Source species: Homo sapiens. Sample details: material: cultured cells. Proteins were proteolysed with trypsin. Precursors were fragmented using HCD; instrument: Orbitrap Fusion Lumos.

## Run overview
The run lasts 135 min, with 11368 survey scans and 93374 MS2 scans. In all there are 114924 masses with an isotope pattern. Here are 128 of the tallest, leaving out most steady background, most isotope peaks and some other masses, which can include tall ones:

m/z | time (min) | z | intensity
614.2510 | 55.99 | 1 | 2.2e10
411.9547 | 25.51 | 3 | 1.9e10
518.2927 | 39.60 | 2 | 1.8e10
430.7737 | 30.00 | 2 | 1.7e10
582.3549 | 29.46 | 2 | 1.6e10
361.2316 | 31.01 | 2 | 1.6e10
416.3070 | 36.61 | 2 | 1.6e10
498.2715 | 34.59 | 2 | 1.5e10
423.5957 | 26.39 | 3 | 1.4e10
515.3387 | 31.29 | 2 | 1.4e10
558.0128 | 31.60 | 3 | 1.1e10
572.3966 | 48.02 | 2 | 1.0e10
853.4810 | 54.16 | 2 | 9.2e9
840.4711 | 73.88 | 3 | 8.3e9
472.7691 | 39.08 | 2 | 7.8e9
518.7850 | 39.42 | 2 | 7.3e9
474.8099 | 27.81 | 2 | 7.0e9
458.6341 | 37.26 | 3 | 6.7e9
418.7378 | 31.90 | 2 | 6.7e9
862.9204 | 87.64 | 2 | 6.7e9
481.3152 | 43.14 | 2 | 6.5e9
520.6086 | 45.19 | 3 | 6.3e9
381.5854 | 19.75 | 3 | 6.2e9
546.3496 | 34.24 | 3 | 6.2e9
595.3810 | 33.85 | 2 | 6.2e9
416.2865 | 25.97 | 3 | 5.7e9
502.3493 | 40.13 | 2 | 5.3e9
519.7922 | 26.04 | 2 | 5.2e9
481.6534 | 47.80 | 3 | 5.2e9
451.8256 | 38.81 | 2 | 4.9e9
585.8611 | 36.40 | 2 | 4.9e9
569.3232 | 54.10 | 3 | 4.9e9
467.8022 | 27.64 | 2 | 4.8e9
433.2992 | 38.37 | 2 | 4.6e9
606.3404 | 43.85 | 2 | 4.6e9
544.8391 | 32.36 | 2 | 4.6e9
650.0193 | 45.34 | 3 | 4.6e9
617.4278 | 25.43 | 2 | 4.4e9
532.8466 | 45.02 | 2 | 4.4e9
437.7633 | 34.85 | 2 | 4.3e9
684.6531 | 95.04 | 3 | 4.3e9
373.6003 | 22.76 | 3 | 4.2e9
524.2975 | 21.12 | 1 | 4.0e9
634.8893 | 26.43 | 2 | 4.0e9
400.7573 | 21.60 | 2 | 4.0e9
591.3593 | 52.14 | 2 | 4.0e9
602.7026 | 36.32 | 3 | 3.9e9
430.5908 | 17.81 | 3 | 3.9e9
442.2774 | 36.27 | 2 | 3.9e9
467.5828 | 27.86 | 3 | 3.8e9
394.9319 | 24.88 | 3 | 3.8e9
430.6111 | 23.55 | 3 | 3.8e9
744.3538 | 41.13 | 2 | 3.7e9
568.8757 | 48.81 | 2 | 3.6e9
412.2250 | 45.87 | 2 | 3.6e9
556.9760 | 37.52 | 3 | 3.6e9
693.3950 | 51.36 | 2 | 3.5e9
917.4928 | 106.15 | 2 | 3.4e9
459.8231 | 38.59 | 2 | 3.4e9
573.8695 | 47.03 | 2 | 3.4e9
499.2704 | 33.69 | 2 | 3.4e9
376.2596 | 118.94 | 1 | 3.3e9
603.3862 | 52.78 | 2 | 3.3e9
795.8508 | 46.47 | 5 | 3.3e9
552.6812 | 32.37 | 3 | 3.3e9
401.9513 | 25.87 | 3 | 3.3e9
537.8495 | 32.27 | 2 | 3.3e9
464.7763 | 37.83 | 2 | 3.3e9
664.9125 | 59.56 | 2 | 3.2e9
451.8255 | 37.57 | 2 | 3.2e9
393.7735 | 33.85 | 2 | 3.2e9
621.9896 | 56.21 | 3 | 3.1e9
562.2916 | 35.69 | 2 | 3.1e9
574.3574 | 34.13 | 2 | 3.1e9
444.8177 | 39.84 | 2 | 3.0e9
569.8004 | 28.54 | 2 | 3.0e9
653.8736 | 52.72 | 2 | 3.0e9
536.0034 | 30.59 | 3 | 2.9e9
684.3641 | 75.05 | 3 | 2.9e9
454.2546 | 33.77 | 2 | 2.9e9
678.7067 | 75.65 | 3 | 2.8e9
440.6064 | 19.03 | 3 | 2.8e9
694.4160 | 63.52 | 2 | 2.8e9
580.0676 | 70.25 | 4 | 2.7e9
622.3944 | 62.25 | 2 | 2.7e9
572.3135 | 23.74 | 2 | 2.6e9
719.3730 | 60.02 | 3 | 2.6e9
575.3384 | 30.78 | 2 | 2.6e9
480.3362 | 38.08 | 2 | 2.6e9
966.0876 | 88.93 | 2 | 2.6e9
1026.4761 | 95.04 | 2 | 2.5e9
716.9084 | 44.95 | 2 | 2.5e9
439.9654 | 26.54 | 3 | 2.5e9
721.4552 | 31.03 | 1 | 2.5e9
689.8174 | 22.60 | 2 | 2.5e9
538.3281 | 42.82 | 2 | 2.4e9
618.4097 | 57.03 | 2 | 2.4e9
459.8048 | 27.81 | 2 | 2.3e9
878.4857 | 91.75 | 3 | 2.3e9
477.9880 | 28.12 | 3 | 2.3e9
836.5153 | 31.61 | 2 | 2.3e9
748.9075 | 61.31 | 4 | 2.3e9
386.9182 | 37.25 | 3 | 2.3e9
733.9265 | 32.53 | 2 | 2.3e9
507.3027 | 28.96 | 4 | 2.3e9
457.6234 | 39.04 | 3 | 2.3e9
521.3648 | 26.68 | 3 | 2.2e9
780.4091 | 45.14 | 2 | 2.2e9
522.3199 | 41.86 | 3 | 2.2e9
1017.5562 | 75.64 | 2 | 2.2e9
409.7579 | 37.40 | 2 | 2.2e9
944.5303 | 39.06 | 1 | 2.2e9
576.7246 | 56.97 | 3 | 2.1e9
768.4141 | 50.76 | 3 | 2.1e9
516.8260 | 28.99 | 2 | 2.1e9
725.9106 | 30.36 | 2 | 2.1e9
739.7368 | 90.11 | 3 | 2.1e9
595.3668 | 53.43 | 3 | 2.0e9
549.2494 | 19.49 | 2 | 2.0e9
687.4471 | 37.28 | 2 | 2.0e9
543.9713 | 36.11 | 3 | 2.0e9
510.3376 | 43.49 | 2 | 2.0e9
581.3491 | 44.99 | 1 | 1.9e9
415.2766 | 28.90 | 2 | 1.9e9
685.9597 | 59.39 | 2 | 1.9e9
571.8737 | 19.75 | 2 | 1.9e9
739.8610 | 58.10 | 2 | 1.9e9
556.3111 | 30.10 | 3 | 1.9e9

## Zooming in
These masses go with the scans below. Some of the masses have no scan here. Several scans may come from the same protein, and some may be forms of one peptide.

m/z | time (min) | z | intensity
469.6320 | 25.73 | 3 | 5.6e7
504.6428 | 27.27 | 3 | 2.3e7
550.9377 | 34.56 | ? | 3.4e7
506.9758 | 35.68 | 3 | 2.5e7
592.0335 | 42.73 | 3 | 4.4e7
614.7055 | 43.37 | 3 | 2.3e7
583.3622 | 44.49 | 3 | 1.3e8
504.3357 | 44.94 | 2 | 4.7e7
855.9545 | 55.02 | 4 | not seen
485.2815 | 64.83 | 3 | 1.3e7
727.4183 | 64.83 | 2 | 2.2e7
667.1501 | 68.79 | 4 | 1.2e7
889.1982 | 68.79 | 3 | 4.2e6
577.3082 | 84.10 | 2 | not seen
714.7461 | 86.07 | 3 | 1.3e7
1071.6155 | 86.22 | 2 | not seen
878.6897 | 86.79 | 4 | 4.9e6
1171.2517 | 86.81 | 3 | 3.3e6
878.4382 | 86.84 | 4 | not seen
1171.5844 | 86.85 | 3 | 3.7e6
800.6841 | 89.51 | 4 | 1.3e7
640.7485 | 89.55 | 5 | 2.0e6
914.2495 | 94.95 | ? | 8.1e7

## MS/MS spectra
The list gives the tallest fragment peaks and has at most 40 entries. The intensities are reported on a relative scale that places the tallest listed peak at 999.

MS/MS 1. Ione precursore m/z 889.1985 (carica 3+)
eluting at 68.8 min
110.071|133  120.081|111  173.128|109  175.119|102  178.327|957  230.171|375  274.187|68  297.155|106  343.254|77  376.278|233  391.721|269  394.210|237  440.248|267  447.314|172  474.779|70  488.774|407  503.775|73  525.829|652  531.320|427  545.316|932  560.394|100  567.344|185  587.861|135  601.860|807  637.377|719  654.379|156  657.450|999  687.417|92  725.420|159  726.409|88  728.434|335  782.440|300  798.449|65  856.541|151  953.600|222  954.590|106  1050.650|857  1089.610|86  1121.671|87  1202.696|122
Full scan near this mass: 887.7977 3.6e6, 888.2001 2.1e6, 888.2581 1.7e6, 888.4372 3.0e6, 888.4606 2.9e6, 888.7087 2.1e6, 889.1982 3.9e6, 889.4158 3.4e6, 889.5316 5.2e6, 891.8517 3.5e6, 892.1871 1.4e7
Ions assigned:
immonium H	110.07
whole tag	230.17
int PAQ	297.16
y1	376.28
b6 2+	391.72
int PPAQ	394.21
b7 2+	440.25
y2	447.31
b8 2+	488.77
y8 2+	525.83
b9 2+	545.32
y3	560.39
b3	567.34
b10 2+	601.86
b11 2+	637.38
b4	654.38
y4	657.45
b5	725.42
b13-H2O 2+	728.43
b6	782.44
y6	856.54
y7	953.60
y8	1050.65
b9	1089.61
b10	1202.70
ID: (+229.16)-SLHSAGPPLLAVTAAPPAQPLAK(+229.16)
Certainty: 99%
Lower-ranked matches: none found
Source protein: Bromodomain-containing protein 2 (BRD2, P25440)

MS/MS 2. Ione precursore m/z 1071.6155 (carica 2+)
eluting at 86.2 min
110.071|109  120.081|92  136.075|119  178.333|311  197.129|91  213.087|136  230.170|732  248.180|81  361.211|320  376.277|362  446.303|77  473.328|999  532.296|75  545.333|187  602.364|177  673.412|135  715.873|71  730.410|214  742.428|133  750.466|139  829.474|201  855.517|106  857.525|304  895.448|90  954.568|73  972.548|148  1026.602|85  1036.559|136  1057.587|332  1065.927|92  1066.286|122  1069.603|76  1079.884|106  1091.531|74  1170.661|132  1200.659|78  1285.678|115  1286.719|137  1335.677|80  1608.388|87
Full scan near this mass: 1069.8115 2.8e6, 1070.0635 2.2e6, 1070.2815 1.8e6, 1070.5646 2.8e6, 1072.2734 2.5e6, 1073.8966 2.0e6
Ions assigned:
whole tag	230.17
b1	361.21
y1	376.28
a2	446.30
y2	473.33
b3	545.33
b4	602.36
y4	673.41
b5	730.41
b6	829.47
y6	857.53
y7	972.55
b8	1057.59
b9	1170.66
y9	1200.66
b10	1285.68
ID: (+229.16)-MIAGQVLDIN(+0.98)LAAEPK(+229.16)
Certainty: 99%
Lower-ranked matches: none found
Source protein: Heterogeneous nuclear ribonucleoproteins C1/C2 (HNRNPC, P07910)

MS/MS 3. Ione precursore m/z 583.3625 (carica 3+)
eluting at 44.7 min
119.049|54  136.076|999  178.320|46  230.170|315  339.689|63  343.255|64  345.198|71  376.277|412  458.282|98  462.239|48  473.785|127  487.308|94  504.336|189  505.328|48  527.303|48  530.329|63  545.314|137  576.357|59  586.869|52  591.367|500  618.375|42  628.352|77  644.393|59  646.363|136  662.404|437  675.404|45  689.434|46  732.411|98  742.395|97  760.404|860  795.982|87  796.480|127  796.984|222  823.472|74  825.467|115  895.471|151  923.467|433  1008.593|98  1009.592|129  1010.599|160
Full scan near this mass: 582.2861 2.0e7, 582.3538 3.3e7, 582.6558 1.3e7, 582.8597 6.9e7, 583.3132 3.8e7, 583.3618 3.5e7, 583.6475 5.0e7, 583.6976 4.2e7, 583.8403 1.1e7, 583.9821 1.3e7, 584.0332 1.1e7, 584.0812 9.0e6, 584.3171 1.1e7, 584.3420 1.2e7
Ions assigned:
whole tag	230.17
y1	376.28
b4 2+	473.79
y2-H2O	487.31
y2	505.33
b5 2+	530.33
y4	689.43
ID: (+229.16)-TK(+229.16)EELALEK(+229.16)
Certainty: 60%
Lower-ranked matches: none found
Source protein: Bromodomain-containing protein 2 (BRD2, P25440), if the peptide is right

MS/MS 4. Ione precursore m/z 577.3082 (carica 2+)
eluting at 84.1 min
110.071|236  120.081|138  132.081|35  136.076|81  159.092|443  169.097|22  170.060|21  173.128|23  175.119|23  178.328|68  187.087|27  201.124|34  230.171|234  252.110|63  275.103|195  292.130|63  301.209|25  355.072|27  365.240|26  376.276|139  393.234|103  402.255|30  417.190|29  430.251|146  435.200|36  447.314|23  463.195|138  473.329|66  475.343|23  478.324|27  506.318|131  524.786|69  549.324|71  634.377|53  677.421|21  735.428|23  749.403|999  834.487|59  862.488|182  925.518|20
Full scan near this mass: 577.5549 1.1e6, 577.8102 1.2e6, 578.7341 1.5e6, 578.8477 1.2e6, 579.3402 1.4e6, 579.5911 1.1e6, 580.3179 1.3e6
Ions assigned:
immonium Y	136.08
immonium W	159.09
whole tag	230.17
y2	292.13
a1	365.24
b1	393.23
a2	478.32
b2	506.32
b3	634.38
b4	749.40
b5	862.49
ID: (+229.16)-YLQDIWS
Certainty: 90%
Lower-ranked matches: none found
Source protein: Methionine synthase reductase (MTRR, Q9UBK8)

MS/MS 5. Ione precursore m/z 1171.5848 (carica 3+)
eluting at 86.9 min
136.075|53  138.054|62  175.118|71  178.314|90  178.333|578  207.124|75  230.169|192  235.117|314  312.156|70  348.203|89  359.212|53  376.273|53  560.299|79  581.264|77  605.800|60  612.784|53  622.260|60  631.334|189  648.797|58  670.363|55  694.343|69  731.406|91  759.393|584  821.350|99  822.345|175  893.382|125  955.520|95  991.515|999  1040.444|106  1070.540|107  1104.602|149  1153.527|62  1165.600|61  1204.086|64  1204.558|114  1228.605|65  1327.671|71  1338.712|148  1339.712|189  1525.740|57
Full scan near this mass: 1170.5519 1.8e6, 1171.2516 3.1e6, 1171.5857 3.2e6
Ions assigned:
y1	175.12
int PH-CO	207.12
whole tag	230.17
int PH	235.12
int PHI	348.20
b3	560.30
y5	581.26
b4	631.33
y6	694.34
b5	759.39
b7	955.52
y9	991.52
b8	1070.54
y10	1104.60
b10	1228.61
b11	1327.67
y12	1338.71
y12 M+1	1339.71
b13-H2O	1525.74
ID: (+229.16)-GSWAQPVDTGVSEASLGDGEPHIPSLLSMSTR isolated at M+2
Certainty: 90%
Lower-ranked matches: none found
Source protein: Constitutive coactivator of PPAR-gamma-like protein 2 (FAM120C, Q9NX05)

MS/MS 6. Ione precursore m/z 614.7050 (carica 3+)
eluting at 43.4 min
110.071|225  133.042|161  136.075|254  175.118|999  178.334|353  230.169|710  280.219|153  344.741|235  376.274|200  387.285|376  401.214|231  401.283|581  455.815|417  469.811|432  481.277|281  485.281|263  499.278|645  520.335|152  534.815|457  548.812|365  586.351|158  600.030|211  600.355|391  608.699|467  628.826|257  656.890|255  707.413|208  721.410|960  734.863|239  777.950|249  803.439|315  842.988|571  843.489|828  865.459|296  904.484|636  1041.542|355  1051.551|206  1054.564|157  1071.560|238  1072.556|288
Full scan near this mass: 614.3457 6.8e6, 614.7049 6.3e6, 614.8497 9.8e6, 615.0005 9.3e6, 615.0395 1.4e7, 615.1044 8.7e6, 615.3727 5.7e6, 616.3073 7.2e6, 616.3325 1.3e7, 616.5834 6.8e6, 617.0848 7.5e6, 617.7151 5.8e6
Ions assigned:
immonium H	110.07
immonium C(cam)	133.04
y1	175.12
whole tag	230.17
b2 2+	344.74
y3	401.28
b4 2+	469.81
b5 2+	520.34
b6 2+	600.36
precursor-H2O 3+	608.70
b7 2+	656.89
b8 2+	721.41
b9 2+	777.95
y6	803.44
y7	904.48
y8	1041.54
ID: (+229.16)-K(+229.16)TLHTC(+57.02)LELLR
Certainty: 99%
Lower-ranked matches: none found
Source protein: Double-strand break repair protein MRE11 (MRE11, P49959)

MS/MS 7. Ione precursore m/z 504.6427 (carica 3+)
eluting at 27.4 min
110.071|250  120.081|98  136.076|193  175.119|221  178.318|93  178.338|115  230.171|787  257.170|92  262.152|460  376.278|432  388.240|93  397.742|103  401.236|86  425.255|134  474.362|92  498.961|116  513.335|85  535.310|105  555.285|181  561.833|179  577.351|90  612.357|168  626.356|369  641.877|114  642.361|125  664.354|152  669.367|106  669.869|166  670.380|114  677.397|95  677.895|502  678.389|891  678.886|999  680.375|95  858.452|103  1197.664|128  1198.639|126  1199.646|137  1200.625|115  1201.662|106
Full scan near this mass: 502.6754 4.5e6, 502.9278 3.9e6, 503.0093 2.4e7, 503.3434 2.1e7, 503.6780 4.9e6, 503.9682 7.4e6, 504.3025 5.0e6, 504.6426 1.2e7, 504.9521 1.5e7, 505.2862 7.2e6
Ions assigned:
immonium F	120.08
whole tag	230.17
y1	376.28
precursor-NH3 3+	498.96
y3	577.35
ID: (+229.16)-GK(+229.16)SGFNSK(+229.16)
Certainty: 30%
Lower-ranked matches: none found
Source protein: Heterogeneous nuclear ribonucleoproteins C1/C2 (HNRNPC, P07910) (or a close relative), if the peptide is right

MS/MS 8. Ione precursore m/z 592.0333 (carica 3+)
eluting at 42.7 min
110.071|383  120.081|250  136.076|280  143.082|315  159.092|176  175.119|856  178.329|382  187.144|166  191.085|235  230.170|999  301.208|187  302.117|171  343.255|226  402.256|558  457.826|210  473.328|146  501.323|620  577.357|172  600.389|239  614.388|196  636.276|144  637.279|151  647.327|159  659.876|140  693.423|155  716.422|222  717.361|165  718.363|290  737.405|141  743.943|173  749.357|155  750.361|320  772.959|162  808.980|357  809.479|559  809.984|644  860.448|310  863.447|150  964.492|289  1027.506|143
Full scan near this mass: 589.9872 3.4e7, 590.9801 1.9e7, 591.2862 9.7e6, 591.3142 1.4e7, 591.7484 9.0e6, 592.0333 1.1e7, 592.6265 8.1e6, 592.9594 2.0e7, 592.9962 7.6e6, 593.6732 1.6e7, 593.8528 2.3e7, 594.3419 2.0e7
Ions assigned:
y1	175.12
whole tag	230.17
b1	343.26
b4 2+	457.83
b7 2+	614.39
y10 2+	659.88
b9 2+	693.42
y11 2+	716.42
b10 2+	743.94
y8	860.45
ID: (+229.16)-LITK(+229.16)PSEGTTLR
Certainty: 99%
Lower-ranked matches: none found
Source protein: Double-strand break repair protein MRE11 (MRE11, P49959)

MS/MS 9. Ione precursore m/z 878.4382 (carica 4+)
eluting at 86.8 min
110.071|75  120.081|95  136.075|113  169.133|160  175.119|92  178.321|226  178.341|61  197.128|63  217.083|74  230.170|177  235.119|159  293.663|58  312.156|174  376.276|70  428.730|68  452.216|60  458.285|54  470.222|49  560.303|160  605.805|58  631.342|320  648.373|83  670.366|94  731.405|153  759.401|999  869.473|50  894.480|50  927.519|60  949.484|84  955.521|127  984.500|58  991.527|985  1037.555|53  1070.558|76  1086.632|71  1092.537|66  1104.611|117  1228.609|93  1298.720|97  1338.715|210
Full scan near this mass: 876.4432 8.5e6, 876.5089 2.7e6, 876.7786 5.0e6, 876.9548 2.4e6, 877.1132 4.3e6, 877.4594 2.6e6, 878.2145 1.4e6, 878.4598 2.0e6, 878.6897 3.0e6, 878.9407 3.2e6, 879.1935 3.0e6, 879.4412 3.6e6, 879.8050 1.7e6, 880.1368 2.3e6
Ions assigned:
immonium H	110.07
int PV-CO	169.13
y1	175.12
int PV	197.13
int DT	217.08
whole tag	230.17
int PH	235.12
int PVD	312.16
int PVDTG	470.22
b3	560.30
b4	631.34
a5	731.41
b5	759.40
y8	894.48
b7	955.52
y19 2+	984.50
y9	991.53
b8	1070.56
y21 2+	1092.54
y10	1104.61
b10	1228.61
y12	1338.72
ID: (+229.16)-GSWAQPVDTGVSEASLGDGEPHIPSLLSMSTR
Certainty: 90%
Lower-ranked matches: none found
Source protein: Constitutive coactivator of PPAR-gamma-like protein 2 (FAM120C, Q9NX05)

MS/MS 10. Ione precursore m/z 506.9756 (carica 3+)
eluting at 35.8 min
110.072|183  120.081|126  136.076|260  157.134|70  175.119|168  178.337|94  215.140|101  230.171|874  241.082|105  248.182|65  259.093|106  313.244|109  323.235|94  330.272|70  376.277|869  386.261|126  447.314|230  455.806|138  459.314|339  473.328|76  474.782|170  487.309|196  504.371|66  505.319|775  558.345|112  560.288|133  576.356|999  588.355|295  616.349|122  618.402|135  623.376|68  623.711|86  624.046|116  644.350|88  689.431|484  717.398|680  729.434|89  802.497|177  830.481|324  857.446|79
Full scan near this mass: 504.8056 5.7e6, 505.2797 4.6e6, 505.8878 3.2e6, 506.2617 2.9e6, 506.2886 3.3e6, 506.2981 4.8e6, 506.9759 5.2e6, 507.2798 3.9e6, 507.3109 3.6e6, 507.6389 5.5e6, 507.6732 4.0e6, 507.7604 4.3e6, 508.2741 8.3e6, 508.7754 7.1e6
Ions assigned:
whole tag	230.17
int EE-H2O	241.08
int EE	259.09
y1	376.28
b2	459.31
y2-H2O	487.31
y2	505.32
b3	588.36
int K(+229.16)EE	616.35
y3	618.40
b4	717.40
int K(+229.16)EEL	729.43
b5	830.48
ID: TK(+229.16)EELALEK(+229.16)
Certainty: 99%
Lower-ranked matches: none found
Source protein: Bromodomain-containing protein 2 (BRD2, P25440)

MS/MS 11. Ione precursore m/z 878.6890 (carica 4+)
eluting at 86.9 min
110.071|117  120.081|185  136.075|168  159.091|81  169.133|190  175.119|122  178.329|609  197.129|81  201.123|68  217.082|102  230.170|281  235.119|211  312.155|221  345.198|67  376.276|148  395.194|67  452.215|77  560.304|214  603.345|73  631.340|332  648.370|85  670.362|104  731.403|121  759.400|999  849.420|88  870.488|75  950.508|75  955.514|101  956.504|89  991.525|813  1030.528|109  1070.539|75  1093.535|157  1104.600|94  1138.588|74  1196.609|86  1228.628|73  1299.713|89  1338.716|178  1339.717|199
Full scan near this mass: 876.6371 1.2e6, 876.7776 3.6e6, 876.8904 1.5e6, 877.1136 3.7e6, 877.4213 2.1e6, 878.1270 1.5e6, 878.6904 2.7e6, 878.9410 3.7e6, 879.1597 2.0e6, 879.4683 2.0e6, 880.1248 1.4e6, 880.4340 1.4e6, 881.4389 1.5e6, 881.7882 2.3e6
Ions assigned:
immonium H	110.07
immonium W	159.09
int PV-CO	169.13
y1	175.12
int PV	197.13
int SL	201.12
int DT	217.08
whole tag	230.17
int PH	235.12
int PVD	312.16
b3	560.30
a4	603.35
b4	631.34
a5	731.40
b5	759.40
b7	955.51
y9	991.53
b8	1070.54
y10	1104.60
b10	1228.63
y12	1338.72
y12 M+1	1339.72
ID: (+229.16)-GSWAQPVDTGVSEASLGDGEPHIPSLLSMSTR isolated at M+1
Certainty: 90%
Lower-ranked matches: none found
Source protein: Constitutive coactivator of PPAR-gamma-like protein 2 (FAM120C, Q9NX05)

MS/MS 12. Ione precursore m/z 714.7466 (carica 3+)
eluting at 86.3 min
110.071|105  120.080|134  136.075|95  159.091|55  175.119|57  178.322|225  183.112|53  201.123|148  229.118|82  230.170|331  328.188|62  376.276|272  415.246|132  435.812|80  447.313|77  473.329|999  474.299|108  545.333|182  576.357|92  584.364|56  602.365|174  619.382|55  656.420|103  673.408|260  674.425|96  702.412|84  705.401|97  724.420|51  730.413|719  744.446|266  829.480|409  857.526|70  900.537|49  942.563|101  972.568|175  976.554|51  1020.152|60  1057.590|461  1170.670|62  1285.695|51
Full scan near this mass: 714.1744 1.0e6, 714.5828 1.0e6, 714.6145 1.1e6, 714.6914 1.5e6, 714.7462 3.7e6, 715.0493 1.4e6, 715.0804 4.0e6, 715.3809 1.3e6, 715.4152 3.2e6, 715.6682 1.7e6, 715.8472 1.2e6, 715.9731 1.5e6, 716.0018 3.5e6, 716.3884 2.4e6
The same neutral mass as scan 2, at another charge and at about the same time. Shared peaks include scan 2's b6, b8, b9, b10, y1, y2, y4 and y6.
Ions assigned:
int LD-CO	201.12
int LD	229.12
whole tag	230.17
int VLD	328.19
y1	376.28
y2	473.33
b2	474.30
b3	545.33
y3-H2O	584.36
y4	673.41
a5	702.41
b5	730.41
y5	744.45
b6	829.48
y6	857.53
b7	942.56
b8	1057.59
b9	1170.67
b10	1285.70
ID: (+229.16)-MIAGQVLDIN(+0.98)LAAEPK(+229.16)
Certainty: 99%
Lower-ranked matches: none found
Source protein: Heterogeneous nuclear ribonucleoproteins C1/C2 (HNRNPC, P07910)

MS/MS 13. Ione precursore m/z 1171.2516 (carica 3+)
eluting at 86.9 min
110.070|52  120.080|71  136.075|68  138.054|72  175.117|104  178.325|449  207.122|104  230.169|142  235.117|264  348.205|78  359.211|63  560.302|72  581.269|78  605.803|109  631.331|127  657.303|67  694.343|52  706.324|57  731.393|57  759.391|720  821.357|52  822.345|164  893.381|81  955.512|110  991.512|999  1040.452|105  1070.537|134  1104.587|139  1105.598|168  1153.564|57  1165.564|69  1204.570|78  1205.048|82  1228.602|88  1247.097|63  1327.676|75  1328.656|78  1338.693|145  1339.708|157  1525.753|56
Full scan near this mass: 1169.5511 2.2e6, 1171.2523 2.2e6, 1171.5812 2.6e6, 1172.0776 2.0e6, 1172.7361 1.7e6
Ions assigned:
immonium H	110.07
y1	175.12
int PH-CO	207.12
whole tag	230.17
int PH	235.12
b3	560.30
y5	581.27
b4	631.33
y6	694.34
a5	731.39
b5	759.39
b7	955.51
y9	991.51
b8	1070.54
y10	1104.59
y10 M+1	1105.60
b9-H2O	1153.56
b10	1228.60
b11	1327.68
y12	1338.69
b13-H2O	1525.75
ID: (+229.16)-GSWAQPVDTGVSEASLGDGEPHIPSLLSMSTR isolated at M+1
Certainty: 90%
Lower-ranked matches: none found
Source protein: Constitutive coactivator of PPAR-gamma-like protein 2 (FAM120C, Q9NX05)

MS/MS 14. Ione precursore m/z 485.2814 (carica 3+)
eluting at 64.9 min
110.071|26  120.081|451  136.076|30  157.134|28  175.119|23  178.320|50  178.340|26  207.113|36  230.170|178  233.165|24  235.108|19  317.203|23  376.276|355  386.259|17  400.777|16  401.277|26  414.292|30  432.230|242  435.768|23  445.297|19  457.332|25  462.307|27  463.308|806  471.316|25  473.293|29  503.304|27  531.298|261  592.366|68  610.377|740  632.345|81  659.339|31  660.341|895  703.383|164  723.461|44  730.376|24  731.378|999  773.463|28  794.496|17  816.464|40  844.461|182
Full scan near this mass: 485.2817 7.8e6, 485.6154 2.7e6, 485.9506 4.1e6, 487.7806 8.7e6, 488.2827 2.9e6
Ions assigned:
immonium F	120.08
int FS-CO	207.11
whole tag	230.17
int FS	235.11
b1	317.20
y1	376.28
b2	432.23
y2-H2O	445.30
y2	463.31
a3	503.30
b3	531.30
y3-H2O	592.37
y3	610.38
a4	632.35
b4	660.34
a5	703.38
y4	723.46
b5	731.38
y5	794.50
a6	816.46
b6	844.46
ID: (+229.16)-SDVEAIFSK(+229.16)
Certainty: 99%
Lower-ranked matches: none found
Source protein: Heterogeneous nuclear ribonucleoproteins C1/C2 (HNRNPC, P07910) (or a close relative)

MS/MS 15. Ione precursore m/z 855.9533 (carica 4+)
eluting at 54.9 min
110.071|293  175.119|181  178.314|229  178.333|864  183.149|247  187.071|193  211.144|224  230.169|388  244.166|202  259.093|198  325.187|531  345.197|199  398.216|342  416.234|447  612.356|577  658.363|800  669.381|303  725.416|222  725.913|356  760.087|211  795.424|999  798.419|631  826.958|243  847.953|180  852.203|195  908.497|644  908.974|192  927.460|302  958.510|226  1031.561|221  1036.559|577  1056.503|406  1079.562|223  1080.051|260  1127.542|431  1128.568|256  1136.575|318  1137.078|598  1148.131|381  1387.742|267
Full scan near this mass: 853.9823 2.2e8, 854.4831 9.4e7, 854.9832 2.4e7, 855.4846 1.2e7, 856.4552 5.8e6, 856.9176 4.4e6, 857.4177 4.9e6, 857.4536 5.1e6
Ions assigned:
immonium H	110.07
y1	175.12
int GE	187.07
whole tag	230.17
int EE	259.09
int APVG	325.19
b1	345.20
y7 2+	398.22
b2	416.23
b4	612.36
y6	658.36
b5	669.38
y7	795.42
b6	798.42
b12 2+	826.96
y8	908.50
b7	927.46
y9	1036.56
b8	1056.50
b16 2+	1079.56
b9	1127.54
b17 2+	1136.58
b17 2+ M+1	1137.08
ID: (+229.16)-DAPVGEEEAPAK(+229.16)YVQDNIQLHGQQVAR
Certainty: 99%
Lower-ranked matches: none found
Source protein: Methionine synthase reductase (MTRR, Q9UBK8)

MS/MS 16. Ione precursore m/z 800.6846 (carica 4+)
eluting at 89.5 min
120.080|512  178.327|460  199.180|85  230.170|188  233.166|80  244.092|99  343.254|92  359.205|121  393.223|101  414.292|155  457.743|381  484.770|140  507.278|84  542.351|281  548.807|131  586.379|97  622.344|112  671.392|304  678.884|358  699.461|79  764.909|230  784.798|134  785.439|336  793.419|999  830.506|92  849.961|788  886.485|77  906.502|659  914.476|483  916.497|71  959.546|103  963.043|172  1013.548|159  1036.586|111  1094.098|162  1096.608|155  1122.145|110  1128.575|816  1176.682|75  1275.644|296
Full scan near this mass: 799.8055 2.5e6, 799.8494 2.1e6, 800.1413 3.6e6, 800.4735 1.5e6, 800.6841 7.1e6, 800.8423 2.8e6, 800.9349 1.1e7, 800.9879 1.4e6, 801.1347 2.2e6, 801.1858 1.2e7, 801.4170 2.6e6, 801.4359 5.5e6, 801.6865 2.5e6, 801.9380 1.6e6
Ions assigned:
immonium F	120.08
whole tag	230.17
int EN	244.09
b1	343.25
y3	359.21
b2	414.29
b3	542.35
y7 2+	548.81
y8 2+	622.34
b4	671.39
y9 2+	678.88
y11 2+	764.91
b5	785.44
y12 2+	793.42
y5	830.51
y13 2+	849.96
a6	886.49
y14 2+	906.50
b6	914.48
y6	959.55
y15 2+	963.04
b7	1013.55
y16 2+	1036.59
y17 2+	1094.10
y7	1096.61
b8	1128.58
b9	1275.64
ID: (+229.16)-LAQENEVDFILLGGDLFHENK(+229.16)PSR
Certainty: 99%
Lower-ranked matches: none found
Source protein: Double-strand break repair protein MRE11 (MRE11, P49959)

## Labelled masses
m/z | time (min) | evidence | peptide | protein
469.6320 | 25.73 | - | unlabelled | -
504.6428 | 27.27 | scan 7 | (+229.16)-GK(+229.16)SGFNSK(+229.16) (only a guess) | HNRNPC (or a close relative), if the peptide is right
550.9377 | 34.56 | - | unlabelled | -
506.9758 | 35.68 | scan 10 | TK(+229.16)EELALEK(+229.16) | BRD2
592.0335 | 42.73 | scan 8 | (+229.16)-LITK(+229.16)PSEGTTLR | MRE11
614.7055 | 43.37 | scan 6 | (+229.16)-K(+229.16)TLHTC(+57.02)LELLR | MRE11
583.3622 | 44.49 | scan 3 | (+229.16)-TK(+229.16)EELALEK(+229.16) (uncertain) | BRD2, if the peptide is right
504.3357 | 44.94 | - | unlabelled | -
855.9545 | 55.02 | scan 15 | (+229.16)-DAPVGEEEAPAK(+229.16)YVQDNIQLHGQQVAR | MTRR
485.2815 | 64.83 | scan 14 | (+229.16)-SDVEAIFSK(+229.16) | HNRNPC (or a close relative)
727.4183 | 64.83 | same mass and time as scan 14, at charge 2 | (+229.16)-SDVEAIFSK(+229.16) | HNRNPC (or a close relative)
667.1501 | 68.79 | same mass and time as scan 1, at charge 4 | (+229.16)-SLHSAGPPLLAVTAAPPAQPLAK(+229.16) | BRD2
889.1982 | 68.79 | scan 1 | (+229.16)-SLHSAGPPLLAVTAAPPAQPLAK(+229.16) | BRD2
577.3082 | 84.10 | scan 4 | (+229.16)-YLQDIWS | MTRR
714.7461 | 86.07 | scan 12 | (+229.16)-MIAGQVLDIN(+0.98)LAAEPK(+229.16) | HNRNPC
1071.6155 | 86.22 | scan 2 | (+229.16)-MIAGQVLDIN(+0.98)LAAEPK(+229.16) | HNRNPC
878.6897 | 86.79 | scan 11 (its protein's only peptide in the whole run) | (+229.16)-GSWAQPVDTGVSEASLGDGEPHIPSLLSMSTR isolated at M+1 | FAM120C (rests on one peptide)
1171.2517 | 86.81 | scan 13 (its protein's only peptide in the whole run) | (+229.16)-GSWAQPVDTGVSEASLGDGEPHIPSLLSMSTR isolated at M+1 | FAM120C (rests on one peptide)
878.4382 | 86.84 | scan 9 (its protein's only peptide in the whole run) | (+229.16)-GSWAQPVDTGVSEASLGDGEPHIPSLLSMSTR | FAM120C (rests on one peptide)
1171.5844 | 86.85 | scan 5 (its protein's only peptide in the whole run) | (+229.16)-GSWAQPVDTGVSEASLGDGEPHIPSLLSMSTR isolated at M+2 | FAM120C (rests on one peptide)
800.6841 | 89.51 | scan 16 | (+229.16)-LAQENEVDFILLGGDLFHENK(+229.16)PSR | MRE11
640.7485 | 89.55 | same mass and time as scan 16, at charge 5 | (+229.16)-LAQENEVDFILLGGDLFHENK(+229.16)PSR | MRE11
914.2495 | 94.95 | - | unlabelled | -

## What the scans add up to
- Scans 1 and 10: 2 peptides of Bromodomain-containing protein 2 (BRD2, P25440). These scans cover residues 253-275 and 724-732 of its 801 residues. Scan 3 may belong here too.
- Scans 2, 12 and 14: 2 peptides of Heterogeneous nuclear ribonucleoproteins C1/C2 (HNRNPC, P07910). These scans cover residues 31-39 and 74-89 of its 306 residues. 1 of the peptides could also come from a close relative. Scan 7 may belong here too.
- Scans 4 and 15: 2 peptides of Methionine synthase reductase (MTRR, Q9UBK8). These scans cover residues 612-638 and 692-698 of its 698 residues.
- Scans 6, 8 and 16: 3 peptides of Double-strand break repair protein MRE11 (MRE11, P49959). These scans cover residues 46-80 and 417-428 of its 708 residues.